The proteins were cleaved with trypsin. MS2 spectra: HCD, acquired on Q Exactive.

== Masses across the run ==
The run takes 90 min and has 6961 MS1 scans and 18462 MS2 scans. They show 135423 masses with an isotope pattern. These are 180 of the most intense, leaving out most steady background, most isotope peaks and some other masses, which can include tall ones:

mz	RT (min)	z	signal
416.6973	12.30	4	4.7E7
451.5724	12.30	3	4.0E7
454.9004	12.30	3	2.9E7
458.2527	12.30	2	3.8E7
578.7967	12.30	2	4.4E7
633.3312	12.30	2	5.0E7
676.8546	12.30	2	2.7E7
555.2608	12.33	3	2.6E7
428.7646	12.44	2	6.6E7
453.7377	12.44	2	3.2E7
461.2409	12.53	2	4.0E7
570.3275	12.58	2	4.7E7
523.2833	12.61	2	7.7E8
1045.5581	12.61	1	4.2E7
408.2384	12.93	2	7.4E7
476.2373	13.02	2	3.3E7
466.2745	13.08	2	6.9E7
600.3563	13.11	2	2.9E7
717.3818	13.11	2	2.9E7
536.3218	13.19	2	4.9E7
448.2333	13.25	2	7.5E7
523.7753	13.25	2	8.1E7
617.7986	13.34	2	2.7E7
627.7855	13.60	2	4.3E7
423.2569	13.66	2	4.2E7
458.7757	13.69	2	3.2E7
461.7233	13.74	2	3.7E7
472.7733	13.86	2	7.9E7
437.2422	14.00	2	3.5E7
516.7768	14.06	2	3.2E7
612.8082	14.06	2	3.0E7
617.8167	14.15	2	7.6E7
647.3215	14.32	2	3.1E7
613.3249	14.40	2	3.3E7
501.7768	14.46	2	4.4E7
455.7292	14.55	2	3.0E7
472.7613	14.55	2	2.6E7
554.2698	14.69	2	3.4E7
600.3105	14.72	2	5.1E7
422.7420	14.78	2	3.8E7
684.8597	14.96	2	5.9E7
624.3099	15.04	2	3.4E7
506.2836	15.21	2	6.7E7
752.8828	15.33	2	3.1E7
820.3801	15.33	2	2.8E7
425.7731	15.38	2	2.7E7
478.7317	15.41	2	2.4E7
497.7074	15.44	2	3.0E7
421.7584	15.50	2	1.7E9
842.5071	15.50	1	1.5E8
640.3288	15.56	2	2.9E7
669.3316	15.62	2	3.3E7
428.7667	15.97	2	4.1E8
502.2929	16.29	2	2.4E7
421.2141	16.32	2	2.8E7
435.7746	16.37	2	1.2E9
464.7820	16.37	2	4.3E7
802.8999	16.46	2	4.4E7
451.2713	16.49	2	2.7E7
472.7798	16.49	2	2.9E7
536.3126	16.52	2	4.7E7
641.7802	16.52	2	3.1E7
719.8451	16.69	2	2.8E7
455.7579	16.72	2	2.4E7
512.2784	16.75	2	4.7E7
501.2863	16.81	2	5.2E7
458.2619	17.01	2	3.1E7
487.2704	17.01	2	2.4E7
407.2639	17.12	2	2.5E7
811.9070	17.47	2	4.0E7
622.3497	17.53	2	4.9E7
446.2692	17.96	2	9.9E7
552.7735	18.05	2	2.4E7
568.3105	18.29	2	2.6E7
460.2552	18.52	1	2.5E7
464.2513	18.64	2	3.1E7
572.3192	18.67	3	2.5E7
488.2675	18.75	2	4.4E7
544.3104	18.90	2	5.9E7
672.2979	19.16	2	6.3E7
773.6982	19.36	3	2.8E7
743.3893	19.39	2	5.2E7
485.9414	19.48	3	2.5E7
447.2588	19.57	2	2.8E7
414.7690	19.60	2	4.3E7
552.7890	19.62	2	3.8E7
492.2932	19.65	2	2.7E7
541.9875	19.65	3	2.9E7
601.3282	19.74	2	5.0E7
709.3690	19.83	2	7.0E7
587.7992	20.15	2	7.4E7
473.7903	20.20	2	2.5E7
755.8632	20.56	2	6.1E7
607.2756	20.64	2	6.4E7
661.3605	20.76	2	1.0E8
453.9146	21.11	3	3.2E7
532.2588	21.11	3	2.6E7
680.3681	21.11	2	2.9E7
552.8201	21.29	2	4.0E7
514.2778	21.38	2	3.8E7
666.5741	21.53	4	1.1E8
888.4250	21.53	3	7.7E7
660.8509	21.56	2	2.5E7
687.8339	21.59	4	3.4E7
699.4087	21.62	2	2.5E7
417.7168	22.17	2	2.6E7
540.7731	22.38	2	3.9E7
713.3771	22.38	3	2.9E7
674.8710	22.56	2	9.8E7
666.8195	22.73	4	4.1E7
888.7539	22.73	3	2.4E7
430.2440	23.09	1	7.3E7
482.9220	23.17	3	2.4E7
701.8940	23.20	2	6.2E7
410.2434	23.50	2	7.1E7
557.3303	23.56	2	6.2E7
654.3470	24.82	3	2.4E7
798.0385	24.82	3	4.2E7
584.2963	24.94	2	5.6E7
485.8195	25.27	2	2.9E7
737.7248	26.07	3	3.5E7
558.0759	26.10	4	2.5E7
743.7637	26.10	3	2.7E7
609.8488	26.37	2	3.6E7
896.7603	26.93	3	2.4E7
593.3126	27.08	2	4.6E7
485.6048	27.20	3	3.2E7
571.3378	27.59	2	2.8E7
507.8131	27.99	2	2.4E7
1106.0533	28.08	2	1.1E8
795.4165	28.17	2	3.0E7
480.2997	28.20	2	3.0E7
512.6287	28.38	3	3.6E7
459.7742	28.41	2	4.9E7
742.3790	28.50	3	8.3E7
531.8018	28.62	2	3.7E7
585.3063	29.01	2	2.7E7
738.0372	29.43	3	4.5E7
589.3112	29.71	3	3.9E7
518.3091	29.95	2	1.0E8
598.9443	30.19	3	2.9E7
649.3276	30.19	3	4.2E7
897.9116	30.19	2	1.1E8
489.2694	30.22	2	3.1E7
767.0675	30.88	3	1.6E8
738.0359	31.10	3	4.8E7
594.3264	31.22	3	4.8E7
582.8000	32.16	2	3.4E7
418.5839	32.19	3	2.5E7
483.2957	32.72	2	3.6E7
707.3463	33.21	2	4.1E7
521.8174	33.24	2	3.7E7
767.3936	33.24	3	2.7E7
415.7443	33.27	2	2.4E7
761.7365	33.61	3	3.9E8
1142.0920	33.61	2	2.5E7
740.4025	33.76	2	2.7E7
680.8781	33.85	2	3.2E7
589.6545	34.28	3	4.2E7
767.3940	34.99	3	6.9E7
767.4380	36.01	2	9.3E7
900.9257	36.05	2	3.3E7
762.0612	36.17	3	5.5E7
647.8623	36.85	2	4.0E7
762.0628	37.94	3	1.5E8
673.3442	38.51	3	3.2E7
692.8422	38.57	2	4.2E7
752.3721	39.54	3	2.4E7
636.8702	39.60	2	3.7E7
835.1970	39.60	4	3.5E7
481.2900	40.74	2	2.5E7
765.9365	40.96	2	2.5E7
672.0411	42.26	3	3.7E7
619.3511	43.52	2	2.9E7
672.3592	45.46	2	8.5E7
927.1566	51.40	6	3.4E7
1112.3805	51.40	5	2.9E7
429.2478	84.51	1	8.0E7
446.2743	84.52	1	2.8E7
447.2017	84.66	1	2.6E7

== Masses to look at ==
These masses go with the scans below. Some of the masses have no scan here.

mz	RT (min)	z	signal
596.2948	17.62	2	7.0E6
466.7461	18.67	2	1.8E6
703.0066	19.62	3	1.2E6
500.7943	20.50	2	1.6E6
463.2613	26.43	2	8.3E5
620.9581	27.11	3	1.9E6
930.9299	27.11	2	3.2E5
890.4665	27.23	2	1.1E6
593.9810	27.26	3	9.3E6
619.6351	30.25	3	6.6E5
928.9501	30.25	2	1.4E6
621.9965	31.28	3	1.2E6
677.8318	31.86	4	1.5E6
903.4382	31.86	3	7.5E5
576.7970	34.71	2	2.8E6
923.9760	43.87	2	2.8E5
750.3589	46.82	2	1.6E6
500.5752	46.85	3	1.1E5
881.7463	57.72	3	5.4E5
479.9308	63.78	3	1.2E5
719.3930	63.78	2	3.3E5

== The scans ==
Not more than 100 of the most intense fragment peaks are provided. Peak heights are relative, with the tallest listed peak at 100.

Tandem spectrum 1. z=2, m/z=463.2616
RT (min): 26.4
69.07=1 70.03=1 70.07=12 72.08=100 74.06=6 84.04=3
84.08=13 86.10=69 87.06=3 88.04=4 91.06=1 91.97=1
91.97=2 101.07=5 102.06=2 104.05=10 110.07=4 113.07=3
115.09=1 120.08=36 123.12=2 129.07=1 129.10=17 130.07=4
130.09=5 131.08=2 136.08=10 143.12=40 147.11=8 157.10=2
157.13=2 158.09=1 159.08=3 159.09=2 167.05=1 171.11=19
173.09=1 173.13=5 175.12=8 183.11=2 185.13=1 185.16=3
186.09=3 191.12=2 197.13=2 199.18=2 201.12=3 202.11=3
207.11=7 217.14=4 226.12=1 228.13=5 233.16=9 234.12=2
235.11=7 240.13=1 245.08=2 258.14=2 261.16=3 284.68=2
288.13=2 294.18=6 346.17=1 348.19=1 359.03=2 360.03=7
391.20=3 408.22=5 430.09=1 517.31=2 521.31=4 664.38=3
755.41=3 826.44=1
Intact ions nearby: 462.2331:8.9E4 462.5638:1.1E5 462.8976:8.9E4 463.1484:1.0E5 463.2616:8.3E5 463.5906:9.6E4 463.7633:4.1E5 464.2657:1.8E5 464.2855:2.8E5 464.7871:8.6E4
Top candidate: VASFLNFK
Confidence: probable
Runners-up: none
Assignments: 147.11 y(1); 294.18 y(2); 408.22 y(3); 521.31 y(4); 261.16 y(4)^2; 755.41 y(6); 826.44 y(7); 171.11 b(2); 258.14 b(3); 129.10 y(1)-H2O; 130.09 y(1)-NH3; 391.20 y(3)-NH3; 240.13 b(3)-H2O; 143.12 a(2); 131.08 internal AS-CO; 159.08 internal AS; 207.11 internal SF-CO; 228.13 internal LN; 235.11 internal SF; 348.19 internal SFL; 72.08 imm. V; 84.08 imm. K-NH3; 86.10 imm. L/I; 87.06 imm. N; 120.08 imm. F

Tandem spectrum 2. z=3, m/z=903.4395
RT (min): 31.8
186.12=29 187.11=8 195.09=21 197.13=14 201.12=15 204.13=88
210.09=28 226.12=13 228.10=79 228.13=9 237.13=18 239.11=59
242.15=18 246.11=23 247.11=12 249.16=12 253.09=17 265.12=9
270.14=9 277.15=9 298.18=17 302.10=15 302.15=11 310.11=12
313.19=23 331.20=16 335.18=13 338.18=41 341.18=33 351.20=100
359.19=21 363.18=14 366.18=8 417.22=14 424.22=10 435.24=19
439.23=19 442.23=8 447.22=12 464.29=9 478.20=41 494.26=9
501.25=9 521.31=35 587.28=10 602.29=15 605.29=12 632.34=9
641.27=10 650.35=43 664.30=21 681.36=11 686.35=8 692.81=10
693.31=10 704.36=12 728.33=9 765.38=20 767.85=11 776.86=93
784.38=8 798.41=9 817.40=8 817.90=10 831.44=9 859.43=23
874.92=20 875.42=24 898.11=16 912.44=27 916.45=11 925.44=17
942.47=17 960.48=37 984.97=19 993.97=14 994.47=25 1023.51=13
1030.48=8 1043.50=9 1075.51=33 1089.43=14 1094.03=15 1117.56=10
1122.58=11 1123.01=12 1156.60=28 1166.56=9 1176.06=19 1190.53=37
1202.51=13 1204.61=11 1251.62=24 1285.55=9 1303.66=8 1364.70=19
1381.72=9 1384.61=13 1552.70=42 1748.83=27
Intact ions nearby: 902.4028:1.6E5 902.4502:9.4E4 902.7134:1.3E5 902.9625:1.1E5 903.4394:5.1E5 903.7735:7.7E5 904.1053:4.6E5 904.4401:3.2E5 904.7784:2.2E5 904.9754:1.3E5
Top candidate: ASSLYTVHTPVPAGHDYFDEGLFGK
Confidence: confident
Runners-up: none
Assignments: 204.13 y(2); 351.20 y(3); 464.29 y(4); 521.31 y(5); 650.35 y(6); 765.38 y(7); 912.44 y(8); 1075.51 y(9); 1190.53 y(10); 664.30 y(11)^2; 1384.61 y(12); 692.81 y(12)^2; 728.33 y(13)^2; 1552.70 y(14); 776.86 y(14)^2; 1748.83 y(16); 874.92 y(16)^2; 925.44 y(17)^2; 993.97 y(18)^2; 1043.50 y(19)^2; 1094.03 y(20)^2; 246.11 b(3); 359.19 b(4); 859.43 b(8); 960.48 b(9); 1156.60 b(11); 1381.72 b(14); 817.40 b(16)^2; 1123.01 b(21)^2; 186.12 y(2)-H2O; 187.11 y(2)-NH3; 632.34 y(6)-H2O; 767.85 y(14)-H2O^2; 984.97 y(18)-H2O^2; 1166.56 y(21)-H2O^2; 228.10 b(3)-H2O; 341.18 b(4)-H2O; 605.29 b(6)-H2O; 704.36 b(7)-H2O; 942.47 b(9)-H2O; 331.20 a(4); 831.44 a(8); 195.09 internal GH; 197.13 internal PV; 201.12 internal SL; 226.12 internal PAG; 237.13 internal VH; 239.11 internal HT; 247.11 internal YT-H2O; 249.16 internal LY-CO; 253.09 internal HD; 265.12 internal YT; 277.15 internal LY; 298.18 internal TPV; 302.10 internal DEG; 310.11 internal GHD; 338.18 internal TVH; 363.18 internal PAGH; 435.24 internal VHTP; 439.23 internal TVHT; 447.22 internal EGLF; 478.20 internal PAGHD; 501.25 internal YTVH; 641.27 internal PAGHDY; 693.31 y(12)^2 13C; 817.90 b(16)^2 13C; 875.42 y(16)^2 13C; 994.47 y(18)^2 13C

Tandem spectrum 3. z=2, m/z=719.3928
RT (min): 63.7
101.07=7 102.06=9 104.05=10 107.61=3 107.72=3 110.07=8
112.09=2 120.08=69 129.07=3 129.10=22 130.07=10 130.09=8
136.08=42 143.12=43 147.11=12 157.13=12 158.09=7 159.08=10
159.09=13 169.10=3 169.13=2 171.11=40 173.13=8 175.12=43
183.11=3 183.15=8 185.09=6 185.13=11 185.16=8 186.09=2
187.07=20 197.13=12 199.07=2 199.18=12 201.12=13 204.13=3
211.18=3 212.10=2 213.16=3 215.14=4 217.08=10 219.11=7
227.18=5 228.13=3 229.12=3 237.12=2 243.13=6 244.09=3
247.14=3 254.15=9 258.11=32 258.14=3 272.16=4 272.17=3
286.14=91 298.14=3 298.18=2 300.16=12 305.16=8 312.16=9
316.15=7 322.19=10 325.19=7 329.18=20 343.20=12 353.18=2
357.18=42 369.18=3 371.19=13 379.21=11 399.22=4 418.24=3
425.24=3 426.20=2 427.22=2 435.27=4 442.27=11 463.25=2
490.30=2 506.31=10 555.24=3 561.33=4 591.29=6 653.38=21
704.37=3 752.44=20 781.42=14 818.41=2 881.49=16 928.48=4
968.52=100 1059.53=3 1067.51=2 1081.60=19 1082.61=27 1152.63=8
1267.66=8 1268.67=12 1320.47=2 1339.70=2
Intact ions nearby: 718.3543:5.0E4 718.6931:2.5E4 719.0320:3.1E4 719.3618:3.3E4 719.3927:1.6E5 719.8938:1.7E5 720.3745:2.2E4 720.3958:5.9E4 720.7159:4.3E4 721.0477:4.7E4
Top candidate: VADAITAVFDLFR
Confidence: confident
Runners-up: none
Assignments: 175.12 y(1); 322.19 y(2); 435.27 y(3); 968.52 y(8); 1081.60 y(9); 1152.63 y(10); 1267.66 y(11); 171.11 b(2); 286.14 b(3); 357.18 b(4); 158.09 y(1)-NH3; 305.16 y(2)-NH3; 418.24 y(3)-NH3; 425.24 y(7)-H2O^2; 143.12 a(2); 258.14 a(3); 329.18 a(4); 157.13 internal AI-CO; 159.08 internal AD-CO; 185.13 internal AI; 187.07 internal AD; 197.13 internal IT-H2O; 201.12 internal DL-CO; 215.14 internal IT; 229.12 internal DL; 247.14 internal VF; 254.15 internal TAV-H2O; 258.11 internal ADA; 272.16 internal TAV; 300.16 internal DAI; 371.19 internal ADAI; 112.09 imm. R-NH3; 120.08 imm. F; 1268.67 y(11) 13C

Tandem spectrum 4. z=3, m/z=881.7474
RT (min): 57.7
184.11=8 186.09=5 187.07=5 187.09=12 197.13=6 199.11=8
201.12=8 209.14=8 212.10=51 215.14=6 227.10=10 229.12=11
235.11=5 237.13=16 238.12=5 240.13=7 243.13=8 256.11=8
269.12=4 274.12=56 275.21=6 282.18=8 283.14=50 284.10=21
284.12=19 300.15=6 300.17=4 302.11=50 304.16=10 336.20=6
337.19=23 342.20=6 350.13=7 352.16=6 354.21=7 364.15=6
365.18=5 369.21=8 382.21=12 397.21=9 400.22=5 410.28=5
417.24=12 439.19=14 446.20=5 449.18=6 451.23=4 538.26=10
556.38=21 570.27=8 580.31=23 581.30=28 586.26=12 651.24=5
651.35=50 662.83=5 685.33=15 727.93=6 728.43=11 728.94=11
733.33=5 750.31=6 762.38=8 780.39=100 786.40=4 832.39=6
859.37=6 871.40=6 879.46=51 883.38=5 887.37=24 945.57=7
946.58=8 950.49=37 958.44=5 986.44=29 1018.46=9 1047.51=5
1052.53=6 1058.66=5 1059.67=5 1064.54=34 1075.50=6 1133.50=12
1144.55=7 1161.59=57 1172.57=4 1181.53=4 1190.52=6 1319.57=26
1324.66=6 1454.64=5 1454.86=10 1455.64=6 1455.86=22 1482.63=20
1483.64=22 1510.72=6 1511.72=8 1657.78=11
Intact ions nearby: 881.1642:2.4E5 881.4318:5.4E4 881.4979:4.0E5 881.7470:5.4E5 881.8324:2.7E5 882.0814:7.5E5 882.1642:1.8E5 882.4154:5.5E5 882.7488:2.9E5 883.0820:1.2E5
Top candidate: DWFSDVHVFGEYPNAVEAYIER
Confidence: confident
Runners-up: none
Assignments: 304.16 y(2); 417.24 y(3); 580.31 y(4); 651.35 y(5); 780.39 y(6); 879.46 y(7); 950.49 y(8); 1064.54 y(9); 1161.59 y(10); 581.30 y(10)^2; 1324.66 y(11); 662.83 y(11)^2; 1510.72 y(13); 1657.78 y(14); 302.11 b(2); 449.18 b(3); 651.24 b(5); 750.31 b(6); 887.37 b(7); 986.44 b(8); 1133.50 b(9); 1190.52 b(10); 1319.57 b(11); 1482.63 b(12); 400.22 y(3)-NH3; 762.38 y(6)-H2O; 1047.51 y(9)-NH3; 1144.55 y(10)-NH3; 284.10 b(2)-H2O; 274.12 a(2); 859.37 a(7); 958.44 a(8); 1454.64 a(12); 184.11 internal PN-CO; 186.09 internal NA; 187.07 internal GE; 201.12 internal VE-CO; 209.14 internal VH-CO; 212.10 internal PN; 215.14 internal IE-CO; 229.12 internal VE; 235.11 internal FS; 237.13 internal VH; 243.13 internal IE; 283.14 internal PNA; 300.15 internal AVE; 336.20 internal VHV; 350.13 internal FSD; 352.16 internal DVH; 364.15 internal EAY; 382.21 internal PNAV; 439.19 internal SDVH; 446.20 internal YPNA; 451.23 internal DVHV; 1455.64 a(12) 13C; 1483.64 b(12) 13C; 1511.72 y(13) 13C
Apparently also in the isolation window: AAEGNNFGTVLIPEGLIEFIPAIKK [z=3] - 275.21 y(2); 556.38 y(5); 945.57 y(8); 1058.66 y(9); 1454.86 y(13)

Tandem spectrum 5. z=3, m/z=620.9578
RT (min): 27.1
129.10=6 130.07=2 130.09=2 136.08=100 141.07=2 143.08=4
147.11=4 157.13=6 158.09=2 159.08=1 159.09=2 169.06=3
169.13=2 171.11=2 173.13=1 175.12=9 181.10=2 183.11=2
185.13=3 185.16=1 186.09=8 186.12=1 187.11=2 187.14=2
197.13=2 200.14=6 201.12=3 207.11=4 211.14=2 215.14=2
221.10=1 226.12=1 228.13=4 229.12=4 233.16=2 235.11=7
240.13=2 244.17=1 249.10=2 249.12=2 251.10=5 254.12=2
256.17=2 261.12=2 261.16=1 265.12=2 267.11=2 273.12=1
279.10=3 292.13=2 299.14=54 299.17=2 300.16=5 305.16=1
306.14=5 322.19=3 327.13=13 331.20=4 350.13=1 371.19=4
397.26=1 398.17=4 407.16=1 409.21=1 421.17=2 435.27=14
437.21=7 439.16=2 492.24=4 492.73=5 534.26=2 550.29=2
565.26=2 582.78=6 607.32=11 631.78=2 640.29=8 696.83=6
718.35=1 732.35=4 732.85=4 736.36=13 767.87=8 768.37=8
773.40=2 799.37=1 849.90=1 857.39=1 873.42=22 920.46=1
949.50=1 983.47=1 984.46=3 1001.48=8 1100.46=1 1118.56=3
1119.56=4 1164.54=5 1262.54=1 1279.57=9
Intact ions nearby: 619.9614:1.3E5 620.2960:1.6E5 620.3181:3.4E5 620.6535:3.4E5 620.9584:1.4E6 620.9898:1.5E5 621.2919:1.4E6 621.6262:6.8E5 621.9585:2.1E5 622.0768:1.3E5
Top candidate: YYAAIDYQHEGDLFR
Confidence: confident
Runners-up: none
Assignments: 175.12 y(1); 322.19 y(2); 435.27 y(3); 550.29 y(4); 607.32 y(5); 736.36 y(6); 873.42 y(7); 437.21 y(7)^2; 1001.48 y(8); 1164.54 y(9); 582.78 y(9)^2; 1279.57 y(10); 640.29 y(10)^2; 696.83 y(11)^2; 732.35 y(12)^2; 767.87 y(13)^2; 327.13 b(2); 398.17 b(3); 158.09 y(1)-NH3; 305.16 y(2)-NH3; 718.35 y(6)-H2O; 983.47 y(8)-H2O; 984.46 y(8)-NH3; 492.24 y(8)-H2O^2; 492.73 y(8)-NH3^2; 1262.54 y(10)-NH3; 631.78 y(10)-NH3^2; 299.14 a(2); 143.08 internal AA; 157.13 internal AI-CO; 185.13 internal AI; 201.12 internal ID-CO; 207.11 internal YA-CO; 229.12 internal ID; 235.11 internal YA; 249.10 internal HE-H2O; 251.10 internal DY-CO; 256.17 internal AAI; 267.11 internal HE; 279.10 internal DY; 292.13 internal YQ; 300.16 internal AID; 306.14 internal YAA; 371.19 internal AAID; 407.16 internal DYQ; 439.16 internal HEGD; 136.08 imm. Y; 732.85 y(12)^2 13C; 768.37 y(13)^2 13C

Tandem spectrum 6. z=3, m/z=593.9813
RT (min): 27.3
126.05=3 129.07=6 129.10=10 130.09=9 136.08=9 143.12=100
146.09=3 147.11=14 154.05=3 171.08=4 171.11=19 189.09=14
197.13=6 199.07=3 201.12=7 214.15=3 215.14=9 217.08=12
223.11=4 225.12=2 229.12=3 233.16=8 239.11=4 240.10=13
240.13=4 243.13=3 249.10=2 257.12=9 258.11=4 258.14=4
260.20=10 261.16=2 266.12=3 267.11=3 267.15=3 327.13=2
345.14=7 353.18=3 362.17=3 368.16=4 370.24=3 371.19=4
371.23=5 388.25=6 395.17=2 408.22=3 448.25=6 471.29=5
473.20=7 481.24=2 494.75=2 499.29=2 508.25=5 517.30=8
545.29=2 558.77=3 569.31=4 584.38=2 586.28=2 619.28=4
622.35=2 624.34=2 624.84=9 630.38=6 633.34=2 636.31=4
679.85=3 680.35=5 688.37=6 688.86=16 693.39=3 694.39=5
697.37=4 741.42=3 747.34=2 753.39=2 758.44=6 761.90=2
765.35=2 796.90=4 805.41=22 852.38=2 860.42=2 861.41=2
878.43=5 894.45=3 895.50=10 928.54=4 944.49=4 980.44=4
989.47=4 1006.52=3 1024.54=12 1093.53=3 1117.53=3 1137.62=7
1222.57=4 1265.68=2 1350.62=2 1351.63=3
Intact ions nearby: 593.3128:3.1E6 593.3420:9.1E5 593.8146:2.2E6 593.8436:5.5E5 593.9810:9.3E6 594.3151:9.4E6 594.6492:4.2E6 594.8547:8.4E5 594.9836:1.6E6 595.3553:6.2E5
Top candidate: GISEQQIEHQLEQIK
Confidence: confident
Runners-up: none
Assignments: 147.11 y(1); 260.20 y(2); 388.25 y(3); 517.30 y(4); 630.38 y(5); 758.44 y(6); 895.50 y(7); 448.25 y(7)^2; 1024.54 y(8); 1137.62 y(9); 569.31 y(9)^2; 1265.68 y(10); 633.34 y(10)^2; 697.37 y(11)^2; 761.90 y(12)^2; 805.41 y(13)^2; 171.11 b(2); 258.14 b(3); 129.10 y(1)-H2O; 130.09 y(1)-NH3; 370.24 y(3)-H2O; 371.23 y(3)-NH3; 499.29 y(4)-H2O; 741.42 y(6)-NH3; 1006.52 y(8)-H2O; 624.34 y(10)-H2O^2; 624.84 y(10)-NH3^2; 688.37 y(11)-H2O^2; 688.86 y(11)-NH3^2; 796.90 y(13)-NH3^2; 240.13 b(3)-H2O; 143.12 a(2); 189.09 internal SE-CO; 199.07 internal SE-H2O; 201.12 internal IS; 215.14 internal IE-CO; 217.08 internal SE; 225.12 internal IE-H2O; 239.11 internal EH-CO; 240.10 internal EQ-H2O; 243.13 internal IE; 249.10 internal EH-H2O; 257.12 internal QQ; 258.11 internal EQ; 266.12 internal HQ; 267.11 internal EH; 327.13 internal SEQ-H2O; 345.14 internal SEQ; 353.18 internal QIE-H2O; 371.19 internal QIE; 395.17 internal EHQ; 473.20 internal SEQQ; 508.25 internal QIEH

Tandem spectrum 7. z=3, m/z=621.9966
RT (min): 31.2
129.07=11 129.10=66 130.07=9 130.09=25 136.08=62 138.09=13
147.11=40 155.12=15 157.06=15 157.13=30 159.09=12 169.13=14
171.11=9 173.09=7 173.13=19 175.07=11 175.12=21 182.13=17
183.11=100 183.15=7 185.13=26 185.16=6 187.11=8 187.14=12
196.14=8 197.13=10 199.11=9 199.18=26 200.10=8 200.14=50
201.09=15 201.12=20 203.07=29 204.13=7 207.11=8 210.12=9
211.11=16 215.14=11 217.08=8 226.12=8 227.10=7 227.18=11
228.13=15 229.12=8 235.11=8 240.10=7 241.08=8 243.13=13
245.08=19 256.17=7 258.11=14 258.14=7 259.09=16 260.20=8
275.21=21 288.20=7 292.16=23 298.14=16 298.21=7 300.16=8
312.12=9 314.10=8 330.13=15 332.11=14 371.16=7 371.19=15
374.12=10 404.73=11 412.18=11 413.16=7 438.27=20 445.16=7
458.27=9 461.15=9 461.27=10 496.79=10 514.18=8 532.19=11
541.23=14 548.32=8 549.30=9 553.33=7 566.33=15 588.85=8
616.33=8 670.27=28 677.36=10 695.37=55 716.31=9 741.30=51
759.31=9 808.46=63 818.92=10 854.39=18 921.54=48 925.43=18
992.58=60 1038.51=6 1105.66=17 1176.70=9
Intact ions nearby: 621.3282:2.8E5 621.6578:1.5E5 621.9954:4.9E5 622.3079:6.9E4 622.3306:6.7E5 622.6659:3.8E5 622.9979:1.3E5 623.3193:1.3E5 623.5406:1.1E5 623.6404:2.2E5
Top candidate: QVSDEEALALIEQYKK
Confidence: confident
Runners-up: none
Assignments: 147.11 y(1); 275.21 y(2); 438.27 y(3); 566.33 y(4); 695.37 y(5); 808.46 y(6); 404.73 y(6)^2; 921.54 y(7); 461.27 y(7)^2; 992.58 y(8); 496.79 y(8)^2; 1105.66 y(9); 553.33 y(9)^2; 1176.70 y(10); 588.85 y(10)^2; 818.92 y(14)^2; 228.13 b(2); 759.31 b(7); 129.10 y(1)-H2O; 130.09 y(1)-NH3; 548.32 y(4)-H2O; 549.30 y(4)-NH3; 677.36 y(5)-H2O; 210.12 b(2)-H2O; 211.11 b(2)-NH3; 298.14 b(3)-NH3; 412.18 b(4)-H2O; 413.16 b(4)-NH3; 541.23 b(5)-H2O; 670.27 b(6)-H2O; 741.30 b(7)-H2O; 854.39 b(8)-H2O; 925.43 b(9)-H2O; 1038.51 b(10)-H2O; 200.14 a(2); 157.13 internal AL-CO; 173.09 internal EA-CO; 175.07 internal SD-CO; 185.13 internal AL; 187.11 internal VS; 199.18 internal LI-CO; 201.09 internal EA; 203.07 internal SD; 215.14 internal IE-CO; 217.08 internal DE-CO; 227.18 internal LI; 240.10 internal EQ-H2O; 241.08 internal EE-H2O; 243.13 internal IE; 245.08 internal DE; 256.17 internal ALA; 258.11 internal EQ; 259.09 internal EE; 292.16 internal YK; 298.21 internal LAL; 312.12 internal EEA-H2O; 314.10 internal SDE-H2O; 330.13 internal EEA; 332.11 internal SDE; 371.19 internal IEQ; 374.12 internal DEE; 445.16 internal DEEA; 461.15 internal SDEE; 136.08 imm. Y

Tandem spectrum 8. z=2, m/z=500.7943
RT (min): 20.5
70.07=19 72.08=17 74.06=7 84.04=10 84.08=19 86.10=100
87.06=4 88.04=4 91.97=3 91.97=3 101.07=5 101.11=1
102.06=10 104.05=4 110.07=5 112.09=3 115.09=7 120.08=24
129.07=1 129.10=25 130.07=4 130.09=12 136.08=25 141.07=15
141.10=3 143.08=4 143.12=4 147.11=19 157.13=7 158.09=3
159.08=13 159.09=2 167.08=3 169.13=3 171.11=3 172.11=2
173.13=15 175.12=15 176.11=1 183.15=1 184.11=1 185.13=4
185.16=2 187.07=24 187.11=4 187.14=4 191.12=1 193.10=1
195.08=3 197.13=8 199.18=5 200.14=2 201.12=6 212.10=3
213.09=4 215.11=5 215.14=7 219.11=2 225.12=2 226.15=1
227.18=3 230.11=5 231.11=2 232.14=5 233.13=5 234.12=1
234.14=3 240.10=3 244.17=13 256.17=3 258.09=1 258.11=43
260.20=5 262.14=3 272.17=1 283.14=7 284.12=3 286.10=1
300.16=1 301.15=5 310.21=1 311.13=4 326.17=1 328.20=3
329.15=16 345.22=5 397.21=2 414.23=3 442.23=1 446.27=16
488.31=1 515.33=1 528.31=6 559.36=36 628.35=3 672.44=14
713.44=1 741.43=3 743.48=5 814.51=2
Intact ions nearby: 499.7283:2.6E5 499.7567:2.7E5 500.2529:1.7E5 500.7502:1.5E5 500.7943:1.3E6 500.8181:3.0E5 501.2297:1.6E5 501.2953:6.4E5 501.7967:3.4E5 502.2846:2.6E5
Top candidate: ADAAIITIGR
Confidence: confident
Runners-up: none
Assignments: 175.12 y(1); 232.14 y(2); 345.22 y(3); 446.27 y(4); 559.36 y(5); 672.44 y(6); 743.48 y(7); 814.51 y(8); 187.07 b(2); 258.11 b(3); 329.15 b(4); 442.23 b(5); 158.09 y(1)-NH3; 215.11 y(2)-NH3; 328.20 y(3)-NH3; 240.10 b(3)-H2O; 311.13 b(4)-H2O; 159.08 a(2); 230.11 a(3); 301.15 a(4); 414.23 a(5); 115.09 internal AA-CO; 143.08 internal AA; 143.12 internal IG-CO; 157.13 internal AI-CO; 171.11 internal IG; 185.13 internal AI; 187.14 internal IT-CO; 197.13 internal IT-H2O; 199.18 internal II-CO; 215.14 internal IT; 227.18 internal II; 256.17 internal AAI; 74.06 imm. T; 86.10 imm. L/I; 88.04 imm. D; 112.09 imm. R-NH3

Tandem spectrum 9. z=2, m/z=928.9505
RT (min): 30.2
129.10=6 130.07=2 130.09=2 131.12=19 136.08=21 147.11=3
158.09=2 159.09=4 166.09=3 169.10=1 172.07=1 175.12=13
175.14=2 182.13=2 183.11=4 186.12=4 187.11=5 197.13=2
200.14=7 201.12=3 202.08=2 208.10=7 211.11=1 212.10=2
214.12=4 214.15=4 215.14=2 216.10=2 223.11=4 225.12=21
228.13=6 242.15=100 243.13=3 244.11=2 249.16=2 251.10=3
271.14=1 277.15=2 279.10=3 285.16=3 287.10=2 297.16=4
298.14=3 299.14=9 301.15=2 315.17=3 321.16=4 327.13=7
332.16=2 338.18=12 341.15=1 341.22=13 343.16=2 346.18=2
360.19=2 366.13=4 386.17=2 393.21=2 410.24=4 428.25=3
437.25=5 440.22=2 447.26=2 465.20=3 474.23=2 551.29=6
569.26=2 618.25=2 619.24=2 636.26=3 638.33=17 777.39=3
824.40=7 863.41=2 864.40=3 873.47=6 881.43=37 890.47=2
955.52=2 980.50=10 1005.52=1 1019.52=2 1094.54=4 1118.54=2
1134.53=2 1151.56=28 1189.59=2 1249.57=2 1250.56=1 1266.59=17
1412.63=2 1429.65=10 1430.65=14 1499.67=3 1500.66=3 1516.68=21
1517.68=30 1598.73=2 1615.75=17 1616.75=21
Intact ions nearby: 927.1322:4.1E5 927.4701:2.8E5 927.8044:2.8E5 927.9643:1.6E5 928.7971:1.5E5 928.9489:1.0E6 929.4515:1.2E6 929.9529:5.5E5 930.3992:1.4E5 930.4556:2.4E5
Top candidate: IQVSYDGNVGWSNVYR
Confidence: confident
Runners-up: none
Assignments: 175.12 y(1); 338.18 y(2); 437.25 y(3); 551.29 y(4); 638.33 y(5); 824.40 y(6); 881.43 y(7); 980.50 y(8); 1094.54 y(9); 1151.56 y(10); 1266.59 y(11); 1429.65 y(12); 1516.68 y(13); 1615.75 y(14); 242.15 b(2); 341.22 b(3); 428.25 b(4); 158.09 y(1)-NH3; 321.16 y(2)-NH3; 864.40 y(7)-NH3; 1134.53 y(10)-NH3; 1412.63 y(12)-NH3; 1598.73 y(14)-NH3; 225.12 b(2)-NH3; 410.24 b(4)-H2O; 214.15 a(2); 169.10 internal VS-H2O; 172.07 internal GN; 186.12 internal NV-CO; 187.11 internal VS; 200.14 internal QV-CO; 202.08 internal SN; 214.12 internal NV; 223.11 internal SY-CO; 228.13 internal QV; 244.11 internal GW; 251.10 internal SY; 271.14 internal GNV; 279.10 internal YD; 287.10 internal DGN; 297.16 internal QVS-H2O; 301.15 internal SNV; 315.17 internal QVS; 366.13 internal SYD; 386.17 internal DGNV; 465.20 internal VSYD; 136.08 imm. Y; 159.09 imm. W; 1430.65 y(12) 13C; 1517.68 y(13) 13C; 1616.75 y(14) 13C

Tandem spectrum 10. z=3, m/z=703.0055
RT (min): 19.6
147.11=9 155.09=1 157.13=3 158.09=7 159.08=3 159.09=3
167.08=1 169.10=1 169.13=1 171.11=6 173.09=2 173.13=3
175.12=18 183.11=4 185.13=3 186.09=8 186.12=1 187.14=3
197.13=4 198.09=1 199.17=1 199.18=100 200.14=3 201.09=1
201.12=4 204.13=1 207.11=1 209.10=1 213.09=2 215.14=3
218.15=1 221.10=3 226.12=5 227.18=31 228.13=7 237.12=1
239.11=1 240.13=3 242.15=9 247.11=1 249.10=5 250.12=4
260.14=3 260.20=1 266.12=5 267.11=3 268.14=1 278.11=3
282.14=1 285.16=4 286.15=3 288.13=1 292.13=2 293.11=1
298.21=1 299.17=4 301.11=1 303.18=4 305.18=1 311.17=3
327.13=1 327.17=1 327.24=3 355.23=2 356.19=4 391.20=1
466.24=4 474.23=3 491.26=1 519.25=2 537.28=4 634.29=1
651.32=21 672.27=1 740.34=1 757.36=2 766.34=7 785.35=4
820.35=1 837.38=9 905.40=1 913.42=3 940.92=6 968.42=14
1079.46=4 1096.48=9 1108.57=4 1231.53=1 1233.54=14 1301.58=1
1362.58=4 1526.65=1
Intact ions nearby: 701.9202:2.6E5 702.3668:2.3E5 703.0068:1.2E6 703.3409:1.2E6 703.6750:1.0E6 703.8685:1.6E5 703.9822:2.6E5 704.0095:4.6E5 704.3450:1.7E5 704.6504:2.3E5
Top candidate: IIAGLNYEHQMADNAYQR
Confidence: confident
Runners-up: none
Assignments: 175.12 y(1); 303.18 y(2); 466.24 y(3); 537.28 y(4); 651.32 y(5); 766.34 y(6); 837.38 y(7); 968.42 y(8); 1096.48 y(9); 1233.54 y(10); 1362.58 y(11); 820.35 y(13)^2; 905.40 y(15)^2; 940.92 y(16)^2; 227.18 b(2); 298.21 b(3); 355.23 b(4); 158.09 y(1)-NH3; 286.15 y(2)-NH3; 634.29 y(5)-NH3; 1079.46 y(9)-NH3; 199.18 a(2); 327.24 a(4); 157.13 internal IA-CO; 171.11 internal GL; 185.13 internal IA; 186.09 internal NA; 200.14 internal LN-CO; 228.13 internal LN; 239.11 internal EH-CO; 242.15 internal IAG; 249.10 internal EH-H2O; 250.12 internal NY-CO; 266.12 internal HQ; 267.11 internal EH; 278.11 internal NY; 285.16 internal GLN; 292.13 internal YQ; 293.11 internal YE; 301.11 internal ADN; 356.19 internal AGLN; 391.20 internal LNY

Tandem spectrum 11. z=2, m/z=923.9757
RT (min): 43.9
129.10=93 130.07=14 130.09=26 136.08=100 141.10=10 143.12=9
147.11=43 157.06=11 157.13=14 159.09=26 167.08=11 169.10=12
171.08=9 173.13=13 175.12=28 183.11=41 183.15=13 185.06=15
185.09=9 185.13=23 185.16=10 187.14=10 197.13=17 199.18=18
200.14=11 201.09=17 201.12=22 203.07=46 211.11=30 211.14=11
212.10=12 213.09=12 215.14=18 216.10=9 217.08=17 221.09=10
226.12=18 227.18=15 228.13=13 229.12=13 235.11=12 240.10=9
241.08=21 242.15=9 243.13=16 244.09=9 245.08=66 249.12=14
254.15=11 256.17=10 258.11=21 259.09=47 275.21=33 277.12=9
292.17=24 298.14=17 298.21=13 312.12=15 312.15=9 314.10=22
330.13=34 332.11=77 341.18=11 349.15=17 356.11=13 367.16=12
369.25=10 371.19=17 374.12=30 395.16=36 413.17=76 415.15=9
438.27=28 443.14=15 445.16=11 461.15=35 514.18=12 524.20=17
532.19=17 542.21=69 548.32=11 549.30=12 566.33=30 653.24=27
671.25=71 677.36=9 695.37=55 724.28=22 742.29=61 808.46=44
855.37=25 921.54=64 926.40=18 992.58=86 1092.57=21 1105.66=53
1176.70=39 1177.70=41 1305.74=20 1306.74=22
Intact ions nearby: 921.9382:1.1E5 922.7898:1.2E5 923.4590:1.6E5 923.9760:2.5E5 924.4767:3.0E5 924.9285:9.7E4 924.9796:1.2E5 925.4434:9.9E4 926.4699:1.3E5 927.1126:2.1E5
Against scan 7, the neutral mass is about 17.03 Da lighter. Recurring here: that scan's y(3), y(4), y(5), y(6), y(7), y(8), y(9) and y(10). Shifted by that mass: that scan's b(2) to 211.11, b(7) to 742.29.
Top candidate: [-17.0265]-QVSDEEALALIEQYKK
Confidence: confident
Runners-up: none
Assignments: 147.11 y(1); 275.21 y(2); 438.27 y(3); 566.33 y(4); 695.37 y(5); 808.46 y(6); 921.54 y(7); 992.58 y(8); 1105.66 y(9); 1176.70 y(10); 1305.74 y(11); 211.11 b(2); 298.14 b(3); 413.17 b(4); 542.21 b(5); 671.25 b(6); 742.29 b(7); 855.37 b(8); 926.40 b(9); 129.10 y(1)-H2O; 130.09 y(1)-NH3; 548.32 y(4)-H2O; 549.30 y(4)-NH3; 677.36 y(5)-H2O; 395.16 b(4)-H2O; 524.20 b(5)-H2O; 653.24 b(6)-H2O; 724.28 b(7)-H2O; 183.11 a(2); 157.13 internal AL-CO; 185.06 internal SD-H2O; 185.13 internal AL; 199.18 internal LI-CO; 201.09 internal EA; 203.07 internal SD; 215.14 internal IE-CO; 217.08 internal DE-CO; 227.18 internal LI; 240.10 internal EQ-H2O; 241.08 internal EE-H2O; 243.13 internal IE; 245.08 internal DE; 256.17 internal ALA; 258.11 internal EQ; 259.09 internal EE; 292.17 internal YK; 298.21 internal LAL; 312.12 internal EEA-H2O; 314.10 internal SDE-H2O; 330.13 internal EEA; 332.11 internal SDE; 356.11 internal DEE-H2O; 369.25 internal ALAL; 371.19 internal IEQ; 374.12 internal DEE; 445.16 internal DEEA; 461.15 internal SDEE; 136.08 imm. Y; 1177.70 y(10) 13C; 1306.74 y(11) 13C

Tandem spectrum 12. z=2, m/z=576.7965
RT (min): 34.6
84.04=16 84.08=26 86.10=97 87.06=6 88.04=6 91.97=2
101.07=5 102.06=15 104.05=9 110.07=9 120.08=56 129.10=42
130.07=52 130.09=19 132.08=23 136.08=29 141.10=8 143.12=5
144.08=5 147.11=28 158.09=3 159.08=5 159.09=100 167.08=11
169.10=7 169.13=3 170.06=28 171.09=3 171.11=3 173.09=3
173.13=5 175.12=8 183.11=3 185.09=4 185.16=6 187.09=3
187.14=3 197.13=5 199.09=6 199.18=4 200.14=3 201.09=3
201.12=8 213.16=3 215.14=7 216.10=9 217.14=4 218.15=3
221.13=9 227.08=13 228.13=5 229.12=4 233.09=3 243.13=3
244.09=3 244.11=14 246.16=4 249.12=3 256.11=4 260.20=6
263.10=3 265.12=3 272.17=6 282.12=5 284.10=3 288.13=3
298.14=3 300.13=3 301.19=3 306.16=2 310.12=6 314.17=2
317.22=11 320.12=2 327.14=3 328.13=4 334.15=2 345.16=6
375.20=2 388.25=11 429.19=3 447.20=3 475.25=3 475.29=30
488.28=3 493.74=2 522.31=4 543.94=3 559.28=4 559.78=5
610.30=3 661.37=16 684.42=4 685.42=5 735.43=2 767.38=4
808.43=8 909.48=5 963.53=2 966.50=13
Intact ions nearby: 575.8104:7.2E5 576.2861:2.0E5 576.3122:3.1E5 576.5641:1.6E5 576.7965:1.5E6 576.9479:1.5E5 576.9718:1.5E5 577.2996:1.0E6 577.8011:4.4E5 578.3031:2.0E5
Top candidate: WGTFWSAGLK
Confidence: confident
Runners-up: none
Assignments: 147.11 y(1); 260.20 y(2); 317.22 y(3); 388.25 y(4); 475.29 y(5); 661.37 y(6); 808.43 y(7); 909.48 y(8); 966.50 y(9); 244.11 b(2); 345.16 b(3); 129.10 y(1)-H2O; 130.09 y(1)-NH3; 327.14 b(3)-H2O; 143.12 internal GL-CO; 159.08 internal GT; 171.11 internal GL; 216.10 internal SAG; 221.13 internal TF-CO; 249.12 internal TF; 306.16 internal FW-CO; 334.15 internal FW; 84.08 imm. K-NH3; 86.10 imm. L/I; 120.08 imm. F; 159.09 imm. W

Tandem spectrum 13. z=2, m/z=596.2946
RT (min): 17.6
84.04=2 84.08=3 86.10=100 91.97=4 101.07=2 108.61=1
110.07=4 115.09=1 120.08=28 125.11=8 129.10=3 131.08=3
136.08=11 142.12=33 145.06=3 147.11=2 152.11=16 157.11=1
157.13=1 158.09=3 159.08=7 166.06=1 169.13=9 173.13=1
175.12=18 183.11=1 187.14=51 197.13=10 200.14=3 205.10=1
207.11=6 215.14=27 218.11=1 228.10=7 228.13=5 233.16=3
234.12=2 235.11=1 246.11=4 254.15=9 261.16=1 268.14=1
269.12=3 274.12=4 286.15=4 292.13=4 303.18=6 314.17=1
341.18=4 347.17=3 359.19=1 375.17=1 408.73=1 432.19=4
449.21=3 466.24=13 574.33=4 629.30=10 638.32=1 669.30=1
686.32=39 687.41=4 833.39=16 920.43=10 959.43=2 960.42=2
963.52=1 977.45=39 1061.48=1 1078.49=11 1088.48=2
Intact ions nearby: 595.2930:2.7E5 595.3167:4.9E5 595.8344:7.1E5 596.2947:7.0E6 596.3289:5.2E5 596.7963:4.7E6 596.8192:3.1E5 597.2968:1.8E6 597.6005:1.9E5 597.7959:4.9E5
Top candidate: LTGSFGYYQR
Confidence: confident
Runners-up: none
Assignments: 175.12 y(1); 303.18 y(2); 466.24 y(3); 629.30 y(4); 686.32 y(5); 833.39 y(6); 920.43 y(7); 977.45 y(8); 1078.49 y(9); 215.14 b(2); 359.19 b(4); 157.11 y(1)-H2O; 158.09 y(1)-NH3; 286.15 y(2)-NH3; 449.21 y(3)-NH3; 669.30 y(5)-NH3; 959.43 y(8)-H2O; 960.42 y(8)-NH3; 197.13 b(2)-H2O; 254.15 b(3)-H2O; 341.18 b(4)-H2O; 187.14 a(2); 131.08 internal TG-CO; 145.06 internal GS; 159.08 internal TG; 205.10 internal FG; 207.11 internal SF-CO; 228.10 internal TGS-H2O; 235.11 internal SF; 246.11 internal TGS; 292.13 internal YQ; 84.04 imm. Q-NH3; 86.10 imm. L/I; 101.07 imm. Q; 120.08 imm. F; 136.08 imm. Y

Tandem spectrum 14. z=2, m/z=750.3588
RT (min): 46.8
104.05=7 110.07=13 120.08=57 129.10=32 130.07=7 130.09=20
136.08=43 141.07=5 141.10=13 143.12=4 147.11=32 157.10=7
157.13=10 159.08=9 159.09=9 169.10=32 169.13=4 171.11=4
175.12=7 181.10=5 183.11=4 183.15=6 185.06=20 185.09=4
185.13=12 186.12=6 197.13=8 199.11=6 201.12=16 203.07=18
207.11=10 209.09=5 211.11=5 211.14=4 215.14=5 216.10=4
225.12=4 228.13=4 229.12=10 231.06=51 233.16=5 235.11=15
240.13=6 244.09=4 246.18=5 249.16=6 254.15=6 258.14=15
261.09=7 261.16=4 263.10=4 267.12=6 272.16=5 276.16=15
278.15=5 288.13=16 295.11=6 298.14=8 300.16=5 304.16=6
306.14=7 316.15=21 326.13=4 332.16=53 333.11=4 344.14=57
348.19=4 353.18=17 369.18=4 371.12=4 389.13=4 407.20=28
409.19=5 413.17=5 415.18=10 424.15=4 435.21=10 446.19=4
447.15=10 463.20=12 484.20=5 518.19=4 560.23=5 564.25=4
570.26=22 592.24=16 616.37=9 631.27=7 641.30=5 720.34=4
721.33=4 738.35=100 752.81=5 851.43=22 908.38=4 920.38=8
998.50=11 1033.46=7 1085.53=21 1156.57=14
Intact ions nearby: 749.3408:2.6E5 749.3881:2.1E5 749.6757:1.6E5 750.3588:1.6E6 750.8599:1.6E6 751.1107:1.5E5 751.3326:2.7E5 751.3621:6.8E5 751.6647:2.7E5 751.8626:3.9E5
Top candidate: DDIASFLPAYMEK
Confidence: confident
Runners-up: none
Assignments: 147.11 y(1); 276.16 y(2); 407.20 y(3); 570.26 y(4); 641.30 y(5); 738.35 y(6); 851.43 y(7); 998.50 y(8); 1085.53 y(9); 1156.57 y(10); 231.06 b(2); 344.14 b(3); 415.18 b(4); 129.10 y(1)-H2O; 130.09 y(1)-NH3; 258.14 y(2)-H2O; 720.34 y(6)-H2O; 326.13 b(3)-H2O; 484.20 b(5)-H2O; 631.27 b(6)-H2O; 203.07 a(2); 316.15 a(3); 141.07 internal AS-H2O; 141.10 internal PA-CO; 157.13 internal IA-CO; 159.08 internal AS; 169.10 internal PA; 183.15 internal LP-CO; 185.13 internal IA; 201.12 internal DI-CO; 207.11 internal SF-CO; 211.14 internal LP; 229.12 internal DI; 233.16 internal FL-CO; 235.11 internal SF; 254.15 internal IAS-H2O; 261.09 internal ME; 261.16 internal FL; 267.12 internal YM-CO; 272.16 internal IAS; 288.13 internal ASF-H2O; 295.11 internal YM; 300.16 internal DIA; 306.14 internal ASF; 332.16 internal PAY; 348.19 internal SFL; 424.15 internal YME; 463.20 internal PAYM; 592.24 internal PAYME; 104.05 imm. M; 120.08 imm. F; 136.08 imm. Y

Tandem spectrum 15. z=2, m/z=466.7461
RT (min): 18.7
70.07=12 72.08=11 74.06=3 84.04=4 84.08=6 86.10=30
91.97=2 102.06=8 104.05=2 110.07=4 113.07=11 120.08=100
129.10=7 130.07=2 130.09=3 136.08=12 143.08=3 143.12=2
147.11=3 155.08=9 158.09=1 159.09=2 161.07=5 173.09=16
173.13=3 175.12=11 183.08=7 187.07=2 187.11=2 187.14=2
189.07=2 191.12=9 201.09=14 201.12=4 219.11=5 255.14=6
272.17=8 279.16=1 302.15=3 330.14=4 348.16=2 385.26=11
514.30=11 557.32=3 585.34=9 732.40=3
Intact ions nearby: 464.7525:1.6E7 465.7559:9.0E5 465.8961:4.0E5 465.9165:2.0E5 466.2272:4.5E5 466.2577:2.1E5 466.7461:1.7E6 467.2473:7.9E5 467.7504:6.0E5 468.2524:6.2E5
Top candidate: EAFAELPR
Confidence: likely
Runners-up: EAFAEIPR (unlikely)
Assignments (top candidate): 175.12 y(1); 272.17 y(2); 385.26 y(3); 514.30 y(4); 585.34 y(5); 732.40 y(6); 201.09 b(2); 348.16 b(3); 158.09 y(1)-NH3; 255.14 y(2)-NH3; 183.08 b(2)-H2O; 330.14 b(3)-H2O; 102.06 a(1); 173.09 a(2); 191.12 internal AF-CO; 219.11 internal AF; 70.07 imm. P; 84.04 imm. E-H2O; 86.10 imm. L/I; 120.08 imm. F

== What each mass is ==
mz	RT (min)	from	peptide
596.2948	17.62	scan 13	LTGSFGYYQR
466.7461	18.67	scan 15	EAFAELPR (I or L uncertain)
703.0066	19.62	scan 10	IIAGLNYEHQMADNAYQR
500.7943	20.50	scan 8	ADAAIITIGR
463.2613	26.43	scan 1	VASFLNFK
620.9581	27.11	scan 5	YYAAIDYQHEGDLFR
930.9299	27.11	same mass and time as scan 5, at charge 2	YYAAIDYQHEGDLFR
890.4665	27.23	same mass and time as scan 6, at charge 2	GISEQQIEHQLEQIK
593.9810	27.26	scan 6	GISEQQIEHQLEQIK
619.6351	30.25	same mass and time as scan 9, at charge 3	IQVSYDGNVGWSNVYR
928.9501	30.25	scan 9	IQVSYDGNVGWSNVYR
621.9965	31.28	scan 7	QVSDEEALALIEQYKK
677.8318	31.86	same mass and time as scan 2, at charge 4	ASSLYTVHTPVPAGHDYFDEGLFGK
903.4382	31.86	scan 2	ASSLYTVHTPVPAGHDYFDEGLFGK
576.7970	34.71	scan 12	WGTFWSAGLK
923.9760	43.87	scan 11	[-17.0265]-QVSDEEALALIEQYKK
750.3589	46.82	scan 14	DDIASFLPAYMEK
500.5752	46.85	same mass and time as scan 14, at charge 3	DDIASFLPAYMEK
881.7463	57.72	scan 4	DWFSDVHVFGEYPNAVEAYIER
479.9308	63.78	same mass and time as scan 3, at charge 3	VADAITAVFDLFR
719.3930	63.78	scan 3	VADAITAVFDLFR